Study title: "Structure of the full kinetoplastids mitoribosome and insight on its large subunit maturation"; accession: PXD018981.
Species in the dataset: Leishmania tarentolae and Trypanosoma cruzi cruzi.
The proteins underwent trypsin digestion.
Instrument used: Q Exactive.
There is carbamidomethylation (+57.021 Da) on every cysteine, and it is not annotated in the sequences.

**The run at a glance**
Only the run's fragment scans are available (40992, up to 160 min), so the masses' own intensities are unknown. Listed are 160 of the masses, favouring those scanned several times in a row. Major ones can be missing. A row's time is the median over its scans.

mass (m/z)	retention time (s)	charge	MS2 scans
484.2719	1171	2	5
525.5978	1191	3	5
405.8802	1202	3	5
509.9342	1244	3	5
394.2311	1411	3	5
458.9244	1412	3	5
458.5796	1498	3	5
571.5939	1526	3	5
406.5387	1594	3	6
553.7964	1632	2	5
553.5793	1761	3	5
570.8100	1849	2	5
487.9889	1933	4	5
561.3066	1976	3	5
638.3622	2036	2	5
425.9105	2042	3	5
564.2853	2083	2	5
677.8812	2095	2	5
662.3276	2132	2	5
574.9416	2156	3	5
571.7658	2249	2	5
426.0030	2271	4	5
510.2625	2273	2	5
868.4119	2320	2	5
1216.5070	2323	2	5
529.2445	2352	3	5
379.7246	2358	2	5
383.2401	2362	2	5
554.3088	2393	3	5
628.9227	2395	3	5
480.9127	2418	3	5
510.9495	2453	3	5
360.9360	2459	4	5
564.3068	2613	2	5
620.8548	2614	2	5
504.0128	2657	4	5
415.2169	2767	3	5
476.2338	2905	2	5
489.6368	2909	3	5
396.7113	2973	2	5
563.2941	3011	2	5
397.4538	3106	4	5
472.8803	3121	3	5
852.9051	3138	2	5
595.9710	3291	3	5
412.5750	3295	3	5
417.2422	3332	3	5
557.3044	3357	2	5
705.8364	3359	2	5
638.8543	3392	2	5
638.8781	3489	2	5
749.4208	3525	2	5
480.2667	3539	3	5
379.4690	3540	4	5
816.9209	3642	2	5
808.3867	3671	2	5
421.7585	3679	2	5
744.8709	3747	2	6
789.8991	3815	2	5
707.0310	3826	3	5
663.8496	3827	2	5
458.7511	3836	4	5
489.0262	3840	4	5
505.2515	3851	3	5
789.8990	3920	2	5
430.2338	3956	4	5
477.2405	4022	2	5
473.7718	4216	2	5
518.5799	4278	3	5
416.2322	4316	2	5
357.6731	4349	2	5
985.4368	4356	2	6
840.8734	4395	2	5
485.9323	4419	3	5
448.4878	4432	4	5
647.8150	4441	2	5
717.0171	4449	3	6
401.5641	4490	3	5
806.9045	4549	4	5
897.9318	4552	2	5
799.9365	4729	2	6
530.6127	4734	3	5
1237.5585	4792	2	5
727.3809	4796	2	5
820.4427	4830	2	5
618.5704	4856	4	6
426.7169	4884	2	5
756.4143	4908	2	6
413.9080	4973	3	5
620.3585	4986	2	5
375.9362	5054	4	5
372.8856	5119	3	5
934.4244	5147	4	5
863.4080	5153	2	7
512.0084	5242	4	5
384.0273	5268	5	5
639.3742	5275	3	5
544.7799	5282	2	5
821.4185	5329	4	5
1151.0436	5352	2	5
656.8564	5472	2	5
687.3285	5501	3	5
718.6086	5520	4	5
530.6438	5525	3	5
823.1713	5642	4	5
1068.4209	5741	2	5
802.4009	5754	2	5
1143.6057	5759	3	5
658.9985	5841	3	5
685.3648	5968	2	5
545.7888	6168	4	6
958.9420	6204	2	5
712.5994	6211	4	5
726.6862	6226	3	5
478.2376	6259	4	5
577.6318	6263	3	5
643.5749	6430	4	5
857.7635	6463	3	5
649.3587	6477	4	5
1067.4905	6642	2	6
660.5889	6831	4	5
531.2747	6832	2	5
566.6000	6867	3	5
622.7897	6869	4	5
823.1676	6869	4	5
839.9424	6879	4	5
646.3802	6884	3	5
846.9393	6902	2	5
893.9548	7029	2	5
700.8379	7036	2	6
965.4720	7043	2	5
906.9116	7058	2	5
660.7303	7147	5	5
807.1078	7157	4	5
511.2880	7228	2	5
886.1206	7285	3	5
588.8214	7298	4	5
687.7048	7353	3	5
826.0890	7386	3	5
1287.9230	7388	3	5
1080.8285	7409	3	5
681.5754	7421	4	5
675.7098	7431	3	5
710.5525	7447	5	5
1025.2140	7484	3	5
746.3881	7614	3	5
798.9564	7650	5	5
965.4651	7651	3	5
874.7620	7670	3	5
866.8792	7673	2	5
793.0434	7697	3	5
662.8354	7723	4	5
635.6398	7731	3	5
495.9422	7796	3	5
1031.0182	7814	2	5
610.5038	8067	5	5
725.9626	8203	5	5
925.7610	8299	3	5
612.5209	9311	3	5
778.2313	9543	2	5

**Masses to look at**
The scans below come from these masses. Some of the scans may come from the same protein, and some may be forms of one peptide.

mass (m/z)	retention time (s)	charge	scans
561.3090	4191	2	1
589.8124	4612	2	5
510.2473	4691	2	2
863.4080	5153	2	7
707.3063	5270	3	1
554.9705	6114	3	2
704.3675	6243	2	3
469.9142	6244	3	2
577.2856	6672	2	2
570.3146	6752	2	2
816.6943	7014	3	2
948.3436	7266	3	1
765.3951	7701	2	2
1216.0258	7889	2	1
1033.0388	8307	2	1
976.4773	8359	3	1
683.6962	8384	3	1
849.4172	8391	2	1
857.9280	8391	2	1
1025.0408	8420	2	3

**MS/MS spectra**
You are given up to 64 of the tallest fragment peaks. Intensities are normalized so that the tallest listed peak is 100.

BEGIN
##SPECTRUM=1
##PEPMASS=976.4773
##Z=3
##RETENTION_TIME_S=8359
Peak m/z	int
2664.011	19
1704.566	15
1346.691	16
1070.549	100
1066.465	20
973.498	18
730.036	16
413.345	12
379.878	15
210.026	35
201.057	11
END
Leading candidate: TGIQDLGHNWCWLYLPGAEELAIDR
Posterior probability: 60%
Lower-ranked matches: another sequence or form, probability 40%
Ion assignments:
973.498,y9
1070.549,y10
1346.691,y12

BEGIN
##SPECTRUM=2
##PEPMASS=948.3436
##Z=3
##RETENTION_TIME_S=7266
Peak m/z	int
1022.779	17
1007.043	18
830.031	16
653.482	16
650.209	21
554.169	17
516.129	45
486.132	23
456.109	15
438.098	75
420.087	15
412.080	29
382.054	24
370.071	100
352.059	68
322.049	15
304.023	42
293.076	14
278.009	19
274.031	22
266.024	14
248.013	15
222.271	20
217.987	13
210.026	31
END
Leading candidate: no confident match

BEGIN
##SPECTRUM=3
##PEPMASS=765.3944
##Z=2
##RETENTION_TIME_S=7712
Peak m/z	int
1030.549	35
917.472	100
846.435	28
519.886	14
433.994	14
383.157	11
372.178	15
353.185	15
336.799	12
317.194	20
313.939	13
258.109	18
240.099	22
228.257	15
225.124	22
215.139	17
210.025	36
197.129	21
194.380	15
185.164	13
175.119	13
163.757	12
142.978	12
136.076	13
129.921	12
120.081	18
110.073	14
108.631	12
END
Leading candidate: ELEQIASEALEAAR
Posterior probability: 90%
Ion assignments:
175.119,y1
215.139,a2
225.124,b2-H2O
240.099,internal EQ-H2O
258.109,internal EQ
317.194,y3
372.178,b3
846.435,y8
917.472,y9
1030.549,y10

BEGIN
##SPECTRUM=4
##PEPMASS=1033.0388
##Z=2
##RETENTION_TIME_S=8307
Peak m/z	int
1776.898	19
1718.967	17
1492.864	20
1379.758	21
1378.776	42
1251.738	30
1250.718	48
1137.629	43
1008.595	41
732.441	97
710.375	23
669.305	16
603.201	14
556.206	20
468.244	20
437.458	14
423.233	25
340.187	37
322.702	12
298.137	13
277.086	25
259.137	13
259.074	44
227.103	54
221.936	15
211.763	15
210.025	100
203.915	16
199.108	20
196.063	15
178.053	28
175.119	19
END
Leading candidate: EM(ox)APELQLEYIPVIFTR
Posterior probability: 99%
Ion assignments:
175.119,y1
199.108,internal PE-CO
227.103,internal PE
259.074,b2-H2O
277.086,b2
340.187,internal PEL
423.233,y3
468.244,internal PELQ
556.206,b5-H2O
710.375,internal PELQLE
732.441,y6
1008.595,y8
1137.629,y9
1250.718,y10
1378.776,y11

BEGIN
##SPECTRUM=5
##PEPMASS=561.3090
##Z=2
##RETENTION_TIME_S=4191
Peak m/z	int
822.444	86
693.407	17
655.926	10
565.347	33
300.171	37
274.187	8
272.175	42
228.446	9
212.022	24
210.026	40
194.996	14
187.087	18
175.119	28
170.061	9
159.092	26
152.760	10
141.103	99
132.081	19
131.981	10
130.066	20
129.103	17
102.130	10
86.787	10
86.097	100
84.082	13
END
Leading candidate: LWEQYKVR
Posterior probability: 99%
Ion assignments:
84.082,Imm-K-NH3
86.097,Imm-L/I
159.092,Imm-W
175.119,y1
272.175,a2
274.187,y2
300.171,b2
565.347,y4
693.407,y5
822.444,y6

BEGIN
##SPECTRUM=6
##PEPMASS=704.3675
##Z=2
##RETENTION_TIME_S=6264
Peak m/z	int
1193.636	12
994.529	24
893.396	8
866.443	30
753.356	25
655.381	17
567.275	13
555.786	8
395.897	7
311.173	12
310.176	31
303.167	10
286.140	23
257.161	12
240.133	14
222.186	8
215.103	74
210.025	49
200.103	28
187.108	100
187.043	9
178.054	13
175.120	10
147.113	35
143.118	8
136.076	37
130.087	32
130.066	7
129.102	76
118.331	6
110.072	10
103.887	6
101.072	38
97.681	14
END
Leading candidate: DVAQKLWEQYK
Posterior probability: 99%
Ion assignments:
101.072,Imm-Q
129.102,y1-H2O
130.087,y1-NH3
136.076,Imm-Y
147.113,y1
187.108,a2
200.103,internal AQ
215.103,b2
257.161,internal QK
286.140,b3
310.176,y2
567.275,y4
655.381,b6
753.356,y5
866.443,y6
994.529,y7
1193.636,y9

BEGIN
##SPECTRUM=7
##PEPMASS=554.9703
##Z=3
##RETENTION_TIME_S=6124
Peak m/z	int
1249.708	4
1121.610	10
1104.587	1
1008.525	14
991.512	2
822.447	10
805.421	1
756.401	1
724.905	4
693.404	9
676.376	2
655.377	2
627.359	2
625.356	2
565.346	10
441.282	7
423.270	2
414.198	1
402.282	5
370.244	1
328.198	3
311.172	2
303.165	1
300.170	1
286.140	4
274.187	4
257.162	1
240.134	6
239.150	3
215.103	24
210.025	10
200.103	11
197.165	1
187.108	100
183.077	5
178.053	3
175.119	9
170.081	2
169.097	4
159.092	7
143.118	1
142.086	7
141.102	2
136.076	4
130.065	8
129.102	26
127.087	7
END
Relative to scan 6, the neutral mass is about 255.17 Da heavier. The peaks in common include that scan's b2, b3 and b6. Shifted by that mass: scan 6's y1 to 402.282 (y3 here), y2 to 565.346 (y4 here), y4 to 822.447 (y6 here), y5 to 1008.525 (y7 here), y6 to 1121.610 (y8 here).
Leading candidate: DVAQKLWEQYKVR
Posterior probability: 99%
Ion assignments:
136.076,Imm-Y
159.092,Imm-W
175.119,y1
187.108,a2
200.103,internal AQ
215.103,b2
257.162,y2-NH3
274.187,y2
286.140,b3
300.170,internal LW
328.198,internal AQK
370.244,internal QKL
402.282,y3
414.198,b4
441.282,internal AQKL
565.346,y4
625.356,y9++
655.377,b6
676.376,y5-NH3
693.404,y5
724.905,y11++
805.421,y6-NH3
822.447,y6
1008.525,y7
1104.587,y8-NH3
1121.610,y8
1249.708,y9

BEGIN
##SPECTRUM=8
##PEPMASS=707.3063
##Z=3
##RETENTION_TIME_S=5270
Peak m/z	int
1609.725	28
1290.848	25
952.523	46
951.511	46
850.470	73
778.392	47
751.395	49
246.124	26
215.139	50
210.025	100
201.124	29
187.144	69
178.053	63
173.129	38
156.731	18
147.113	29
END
Leading candidate: no reliable match

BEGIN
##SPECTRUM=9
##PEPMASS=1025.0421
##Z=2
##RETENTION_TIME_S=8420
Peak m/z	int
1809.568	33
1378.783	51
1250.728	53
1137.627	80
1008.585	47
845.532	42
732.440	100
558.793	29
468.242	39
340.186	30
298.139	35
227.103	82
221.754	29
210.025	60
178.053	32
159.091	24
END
Relative to scan 4, the neutral mass is about 15.99 Da lighter. Shared peaks include scan 4's y6, y8, y9, y10 and y11.
Leading candidate: EMAPELQLEYIPVIFTR
Posterior probability: 90%
Ion assignments:
227.103,internal PE
298.139,internal APE
340.186,internal PEL
732.440,y6
845.532,y7
1008.585,y8
1137.627,y9
1250.728,y10
1378.783,y11

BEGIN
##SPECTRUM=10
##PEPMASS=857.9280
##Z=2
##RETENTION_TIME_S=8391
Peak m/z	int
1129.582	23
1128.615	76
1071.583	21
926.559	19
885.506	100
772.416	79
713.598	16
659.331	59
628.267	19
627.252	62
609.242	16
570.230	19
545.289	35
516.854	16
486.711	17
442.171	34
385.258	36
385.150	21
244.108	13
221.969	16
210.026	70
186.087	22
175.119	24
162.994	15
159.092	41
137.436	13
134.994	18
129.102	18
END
Leading candidate: QSWGQGWLLNCPLR
Posterior probability: 99%
Ion assignments:
159.092,Imm-W
175.119,y1
186.087,internal GQ
244.108,internal WG
385.150,b3-NH3
385.258,y3
442.171,b4-NH3
545.289,y4
570.230,b5-NH3
627.252,b6-NH3
659.331,y5
772.416,y6
885.506,y7
1071.583,y8
1128.615,y9

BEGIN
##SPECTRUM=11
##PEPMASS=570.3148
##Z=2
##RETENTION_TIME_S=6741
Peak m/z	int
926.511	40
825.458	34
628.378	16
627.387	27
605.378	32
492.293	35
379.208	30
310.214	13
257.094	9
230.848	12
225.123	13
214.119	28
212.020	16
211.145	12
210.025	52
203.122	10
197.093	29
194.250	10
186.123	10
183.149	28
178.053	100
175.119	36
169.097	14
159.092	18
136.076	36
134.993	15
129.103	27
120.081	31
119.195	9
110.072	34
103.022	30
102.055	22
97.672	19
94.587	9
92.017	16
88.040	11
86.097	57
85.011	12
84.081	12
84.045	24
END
Leading candidate: VNTGYLLFGR
Posterior probability: 99%
Ion assignments:
86.097,Imm-L/I
120.081,Imm-F
136.076,Imm-Y
175.119,y1
186.123,a2
197.093,b2-NH3
214.119,b2
379.208,y3
492.293,y4
605.378,y5
825.458,y7
926.511,y8

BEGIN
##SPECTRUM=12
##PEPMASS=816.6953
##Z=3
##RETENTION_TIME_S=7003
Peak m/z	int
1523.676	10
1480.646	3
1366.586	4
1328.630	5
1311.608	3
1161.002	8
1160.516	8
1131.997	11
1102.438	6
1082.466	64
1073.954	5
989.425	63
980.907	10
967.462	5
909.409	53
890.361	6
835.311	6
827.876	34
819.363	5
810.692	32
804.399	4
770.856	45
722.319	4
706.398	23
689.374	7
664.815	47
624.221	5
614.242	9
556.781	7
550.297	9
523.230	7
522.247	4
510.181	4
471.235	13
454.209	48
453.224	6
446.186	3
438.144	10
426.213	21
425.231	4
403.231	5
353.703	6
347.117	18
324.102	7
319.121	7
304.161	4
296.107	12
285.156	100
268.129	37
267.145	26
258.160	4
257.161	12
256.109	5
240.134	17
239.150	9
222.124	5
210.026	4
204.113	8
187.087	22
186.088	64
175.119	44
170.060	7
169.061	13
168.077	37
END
Leading candidate: QGVWCYNPDSEQYDRFVER
Posterior probability: 99%
Ion assignments:
168.077,b2-H2O
169.061,b2-NH3
175.119,y1
186.088,b2
257.161,a3
267.145,b3-H2O
268.129,b3-NH3
285.156,b3
296.107,internal CY-CO
304.161,y2
319.121,internal WC-CO
324.102,internal CY
347.117,internal WC
353.703,y5++
403.231,y3
438.144,internal CYN
446.186,internal VWC
453.224,b4-H2O
454.209,b4-NH3
471.235,b4
510.181,internal WCY
550.297,y4
556.781,y8++
614.242,b5-NH3
624.221,internal WCYN
664.815,y10++
689.374,y5-NH3
706.398,y5
770.856,y12++
804.399,y6-NH3
810.692,p-H2O+++
819.363,y13-NH3++
827.876,y13++
890.361,b7-H2O
909.409,y14++
967.462,y7-NH3
980.907,y15-NH3++
989.425,y15++
1073.954,y16-NH3++
1082.466,y16++
1102.438,b9-H2O
1131.997,y17++
1160.516,y18++
1311.608,y10-NH3
1328.630,y10
1523.676,y12-NH3

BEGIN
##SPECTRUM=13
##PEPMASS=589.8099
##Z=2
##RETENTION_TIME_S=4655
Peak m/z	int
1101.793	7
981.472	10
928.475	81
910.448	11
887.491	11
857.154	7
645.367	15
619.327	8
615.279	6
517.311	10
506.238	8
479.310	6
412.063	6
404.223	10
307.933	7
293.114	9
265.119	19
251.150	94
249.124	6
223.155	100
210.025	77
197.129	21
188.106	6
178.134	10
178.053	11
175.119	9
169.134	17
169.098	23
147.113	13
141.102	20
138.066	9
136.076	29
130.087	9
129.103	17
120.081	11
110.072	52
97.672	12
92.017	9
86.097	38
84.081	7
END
Leading candidate: unassigned

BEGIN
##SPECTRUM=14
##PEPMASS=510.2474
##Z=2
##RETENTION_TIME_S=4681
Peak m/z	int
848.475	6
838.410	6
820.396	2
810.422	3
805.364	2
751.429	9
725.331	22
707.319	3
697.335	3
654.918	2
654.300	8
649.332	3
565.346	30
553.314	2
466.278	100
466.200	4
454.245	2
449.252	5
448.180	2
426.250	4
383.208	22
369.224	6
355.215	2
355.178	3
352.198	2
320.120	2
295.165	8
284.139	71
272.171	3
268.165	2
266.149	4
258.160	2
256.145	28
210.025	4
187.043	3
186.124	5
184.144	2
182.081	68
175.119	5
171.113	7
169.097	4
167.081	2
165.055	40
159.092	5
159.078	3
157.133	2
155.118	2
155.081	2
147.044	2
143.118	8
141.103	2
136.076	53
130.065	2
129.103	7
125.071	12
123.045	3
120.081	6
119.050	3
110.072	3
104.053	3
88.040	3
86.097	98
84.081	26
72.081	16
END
Leading candidate: KMSSYGALY
Posterior probability: 90%
Ion assignments:
84.081,Imm-K-NH3
86.097,Imm-L/I
104.053,Imm-M
136.076,Imm-Y
182.081,y1
295.165,y2
654.300,b6
697.335,a7
707.319,b7-H2O
725.331,b7
810.422,a8
820.396,b8-H2O
838.410,b8
Probable co-eluting peptide: VAPWVPPPR, charge 2, m/z 509.80; its peaks: b2 171.113, y1 175.119, b3 268.165, y2 272.171, y3 369.224, b4 454.245, y4 466.278, b5 553.314, y5 565.346, y6 751.429, y7 848.475

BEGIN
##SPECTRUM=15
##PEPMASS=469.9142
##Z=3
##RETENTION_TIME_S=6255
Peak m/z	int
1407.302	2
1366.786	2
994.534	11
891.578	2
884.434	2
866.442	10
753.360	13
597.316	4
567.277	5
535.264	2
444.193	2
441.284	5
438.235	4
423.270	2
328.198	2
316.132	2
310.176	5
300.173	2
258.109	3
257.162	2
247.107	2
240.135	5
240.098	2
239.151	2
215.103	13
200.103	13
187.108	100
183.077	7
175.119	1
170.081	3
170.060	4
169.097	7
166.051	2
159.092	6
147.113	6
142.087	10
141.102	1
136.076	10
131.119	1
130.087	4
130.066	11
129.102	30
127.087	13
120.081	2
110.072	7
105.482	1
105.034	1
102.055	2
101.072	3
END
The same neutral mass as scan 6, in a different charge state and at about the same time. Shared peaks include scan 6's b2, y1, y2, y4, y5, y6 and y7.
Leading candidate: DVAQKLWEQYK
Posterior probability: 99%
Ion assignments:
101.072,Imm-Q
102.055,Imm-E
129.102,y1-H2O
130.087,y1-NH3
136.076,Imm-Y
147.113,y1
159.092,Imm-W
187.108,a2
200.103,internal AQ
215.103,b2
240.098,internal EQ-H2O
257.162,internal QK
258.109,internal EQ
300.173,internal LW
310.176,y2
316.132,internal WE
328.198,internal AQK
438.235,y3
441.284,internal AQKL
567.277,y4
597.316,y9++
753.360,y5
866.442,y6
994.534,y7

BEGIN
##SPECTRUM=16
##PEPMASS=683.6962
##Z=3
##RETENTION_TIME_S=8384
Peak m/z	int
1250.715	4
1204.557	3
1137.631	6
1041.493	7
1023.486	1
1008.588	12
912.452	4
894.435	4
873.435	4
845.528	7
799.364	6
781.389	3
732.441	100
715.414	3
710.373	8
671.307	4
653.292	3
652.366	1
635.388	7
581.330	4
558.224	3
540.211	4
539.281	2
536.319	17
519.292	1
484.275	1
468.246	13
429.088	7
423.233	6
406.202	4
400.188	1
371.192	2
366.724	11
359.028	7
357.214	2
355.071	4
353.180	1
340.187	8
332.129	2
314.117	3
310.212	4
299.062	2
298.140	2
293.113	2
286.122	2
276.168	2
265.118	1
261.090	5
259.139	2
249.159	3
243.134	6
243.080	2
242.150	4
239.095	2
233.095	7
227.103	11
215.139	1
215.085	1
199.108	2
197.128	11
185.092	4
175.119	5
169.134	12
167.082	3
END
The same neutral mass as scan 9, at another charge. Recurring here: scan 9's y6, y7, y8, y9 and y10.
Leading candidate: EMAPELQLEYIPVIFTR
Posterior probability: 99%
Ion assignments:
169.134,internal PV-CO
175.119,y1
197.128,internal PV
199.108,internal PE-CO
215.139,internal EL-CO
227.103,internal PE
233.095,a2
242.150,internal LQ
243.080,b2-H2O
243.134,internal EL
259.139,y2-NH3
261.090,b2
265.118,internal EY-CO
276.168,y2
293.113,internal EY
298.140,internal APE
310.212,internal IPV
314.117,b3-H2O
332.129,b3
340.187,internal PEL
353.180,internal ELQ-H2O
366.724,y6++
371.192,internal ELQ
423.233,y3
468.246,internal PELQ
484.275,internal ELQL
519.292,y4-NH3
536.319,y4
540.211,b5-H2O
558.224,b5
581.330,internal PELQL
635.388,y5
653.292,b6-H2O
671.307,b6
710.373,internal PELQLE
715.414,y6-NH3
732.441,y6
799.364,b7
845.528,y7
894.435,b8-H2O
912.452,b8
1008.588,y8
1023.486,b9-H2O
1041.493,b9
1137.631,y9
1204.557,b10
1250.715,y10

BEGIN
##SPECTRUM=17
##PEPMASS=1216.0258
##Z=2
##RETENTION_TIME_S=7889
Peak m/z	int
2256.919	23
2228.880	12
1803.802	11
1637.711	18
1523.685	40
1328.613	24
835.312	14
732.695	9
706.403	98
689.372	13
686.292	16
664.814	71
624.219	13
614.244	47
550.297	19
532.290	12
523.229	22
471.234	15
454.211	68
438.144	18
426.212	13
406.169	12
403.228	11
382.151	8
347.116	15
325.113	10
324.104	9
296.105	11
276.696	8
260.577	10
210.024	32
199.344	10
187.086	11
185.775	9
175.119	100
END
Compared with scan 12, the neutral mass is about 17.03 Da lighter. Recurring here: scan 12's y1, y3, y4, y5, y10 and y10++. Moved by the same mass: scan 12's b4 to 454.211.
Leading candidate: (pyro)-QGVWCYNPDSEQYDRFVER
Posterior probability: 90%
Ion assignments:
175.119,y1
347.116,internal WC
403.228,y3
426.212,a4
438.144,internal CYN
454.211,b4
532.290,y4-H2O
550.297,y4
614.244,b5
624.219,internal WCYN
664.814,y10++
689.372,y5-NH3
706.403,y5
1328.613,y10
1523.685,y12-NH3
1637.711,y13-NH3
2256.919,b18

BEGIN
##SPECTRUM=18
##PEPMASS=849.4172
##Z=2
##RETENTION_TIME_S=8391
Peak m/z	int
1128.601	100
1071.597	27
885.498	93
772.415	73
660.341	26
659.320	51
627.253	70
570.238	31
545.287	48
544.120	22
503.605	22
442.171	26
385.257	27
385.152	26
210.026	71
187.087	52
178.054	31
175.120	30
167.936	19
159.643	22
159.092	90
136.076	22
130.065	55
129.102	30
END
Compared with scan 10, this peptide measures about 17.02 Da lighter. Recurring here: that scan's y1, y3, y4, y6, y7 and y9.
Leading candidate: (pyro)-QSWGQGWLLNCPLR
Posterior probability: 99%
Ion assignments:
159.092,Imm-W
175.120,y1
385.152,b3
385.257,y3
442.171,b4
545.287,y4
570.238,b5
627.253,b6
772.415,y6
885.498,y7
1128.601,y9

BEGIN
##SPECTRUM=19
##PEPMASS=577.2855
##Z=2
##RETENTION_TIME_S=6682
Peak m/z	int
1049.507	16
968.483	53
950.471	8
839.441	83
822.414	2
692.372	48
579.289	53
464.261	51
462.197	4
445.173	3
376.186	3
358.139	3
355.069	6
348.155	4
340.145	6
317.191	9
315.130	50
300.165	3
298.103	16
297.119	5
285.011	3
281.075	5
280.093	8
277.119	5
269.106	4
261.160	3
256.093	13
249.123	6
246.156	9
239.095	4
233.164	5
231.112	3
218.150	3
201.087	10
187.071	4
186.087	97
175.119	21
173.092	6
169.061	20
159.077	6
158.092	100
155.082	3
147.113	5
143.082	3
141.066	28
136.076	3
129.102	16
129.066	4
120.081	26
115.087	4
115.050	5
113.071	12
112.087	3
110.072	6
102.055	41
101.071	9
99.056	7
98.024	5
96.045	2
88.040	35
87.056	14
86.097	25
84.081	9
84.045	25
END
Leading candidate: NAEFLDFAAR
Posterior probability: 99%
Ion assignments:
84.045,Imm-E-H2O
86.097,Imm-L/I
87.056,a1
88.040,Imm-D
102.055,Imm-E
112.087,Imm-R-NH3
115.087,internal AA-CO
120.081,Imm-F
143.082,internal AA
158.092,a2
169.061,b2-NH3
173.092,internal AE-CO
175.119,y1
186.087,b2
201.087,internal AE
233.164,internal FL-CO
246.156,y2
249.123,internal EF-CO
261.160,internal FL
277.119,internal EF
297.119,b3-H2O
298.103,b3-NH3
300.165,y3-NH3
315.130,b3
317.191,y3
348.155,internal AEF
376.186,internal FLD
445.173,b4-NH3
462.197,b4
464.261,y4
579.289,y5
692.372,y6
822.414,y7-NH3
839.441,y7
950.471,y8-H2O
968.483,y8

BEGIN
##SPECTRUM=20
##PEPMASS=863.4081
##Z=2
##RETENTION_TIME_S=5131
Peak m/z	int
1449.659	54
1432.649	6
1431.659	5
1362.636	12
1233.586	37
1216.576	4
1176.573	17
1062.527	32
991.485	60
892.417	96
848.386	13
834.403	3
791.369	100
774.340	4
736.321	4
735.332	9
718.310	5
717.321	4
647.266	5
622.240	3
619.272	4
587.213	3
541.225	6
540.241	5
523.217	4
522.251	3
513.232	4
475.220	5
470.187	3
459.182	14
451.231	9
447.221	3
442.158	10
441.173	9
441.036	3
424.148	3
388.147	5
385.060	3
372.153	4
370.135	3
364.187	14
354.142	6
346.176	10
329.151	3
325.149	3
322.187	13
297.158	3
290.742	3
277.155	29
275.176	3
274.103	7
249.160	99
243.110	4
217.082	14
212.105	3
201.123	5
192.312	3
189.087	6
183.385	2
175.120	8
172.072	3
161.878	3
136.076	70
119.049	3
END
Leading candidate: YISEGNAVTPNEEFR
Posterior probability: 99%
Ion assignments:
136.076,Imm-Y
172.072,internal GN
175.120,y1
189.087,internal SE-CO
201.123,internal IS
212.105,internal PN
217.082,internal SE
243.110,internal GNA
249.160,a2
274.103,internal SEG
277.155,b2
322.187,y2
346.176,b3-H2O
364.187,b3
372.153,internal EGNA
388.147,internal SEGN
451.231,y3
470.187,internal PNEE
475.220,b4-H2O
647.266,b6-NH3
717.321,b7-H2O
718.310,b7-NH3
735.332,b7
774.340,y6-NH3
791.369,y6
834.403,b8
892.417,y7
991.485,y8
1062.527,y9
1176.573,y10
1233.586,y11
1362.636,y12
1431.659,y13-H2O
1449.659,y13

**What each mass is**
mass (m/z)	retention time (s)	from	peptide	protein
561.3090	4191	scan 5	LWEQYKVR	Uncharacterized protein (A0A640KTM2)
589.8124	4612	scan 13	unknown	-
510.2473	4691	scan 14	KMSSYGALY	Uncharacterized protein (A0A640KTM2)
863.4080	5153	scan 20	YISEGNAVTPNEEFR	Uncharacterized protein (A0A640KTM2)
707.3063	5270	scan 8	unknown	-
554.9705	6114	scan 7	DVAQKLWEQYKVR	Uncharacterized protein (A0A640KTM2)
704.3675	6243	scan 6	DVAQKLWEQYK	Uncharacterized protein (A0A640KTM2)
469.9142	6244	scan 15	DVAQKLWEQYK	Uncharacterized protein (A0A640KTM2)
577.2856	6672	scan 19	NAEFLDFAAR	Uncharacterized protein (A0A640KTM2)
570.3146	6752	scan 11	VNTGYLLFGR	Uncharacterized protein (A0A640KTM2)
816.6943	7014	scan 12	QGVWCYNPDSEQYDRFVER	Uncharacterized protein (A0A640KTM2)
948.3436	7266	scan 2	unknown	-
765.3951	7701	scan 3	ELEQIASEALEAAR	60S ribosomal protein L10, putative (A0A640K8F2)
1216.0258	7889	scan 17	(pyro)-QGVWCYNPDSEQYDRFVER	Uncharacterized protein (A0A640KTM2)
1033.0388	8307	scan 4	EM(ox)APELQLEYIPVIFTR	Uncharacterized protein (A0A640KTM2)
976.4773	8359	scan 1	TGIQDLGHNWCWLYLPGAEELAIDR (uncertain)	Uncharacterized protein (A0A640KTM2), if the peptide is right
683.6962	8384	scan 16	EMAPELQLEYIPVIFTR	Uncharacterized protein (A0A640KTM2)
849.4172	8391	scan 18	(pyro)-QSWGQGWLLNCPLR	Uncharacterized protein (A0A640KTM2)
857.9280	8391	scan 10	QSWGQGWLLNCPLR	Uncharacterized protein (A0A640KTM2)
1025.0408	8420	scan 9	EMAPELQLEYIPVIFTR	Uncharacterized protein (A0A640KTM2)

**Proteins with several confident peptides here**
- Scans 4, 5, 6, 7, 9, 10, 11, 12, 14, 15, 16, 17, 18, 19 and 20: 10 peptides of Uncharacterized protein (LtaPh_3028000, A0A640KTM2). These scans cover residues 10-26, 50-93, 104-127, 130-142 and 197-205 of its 205 residues. Scan 1 may belong here too.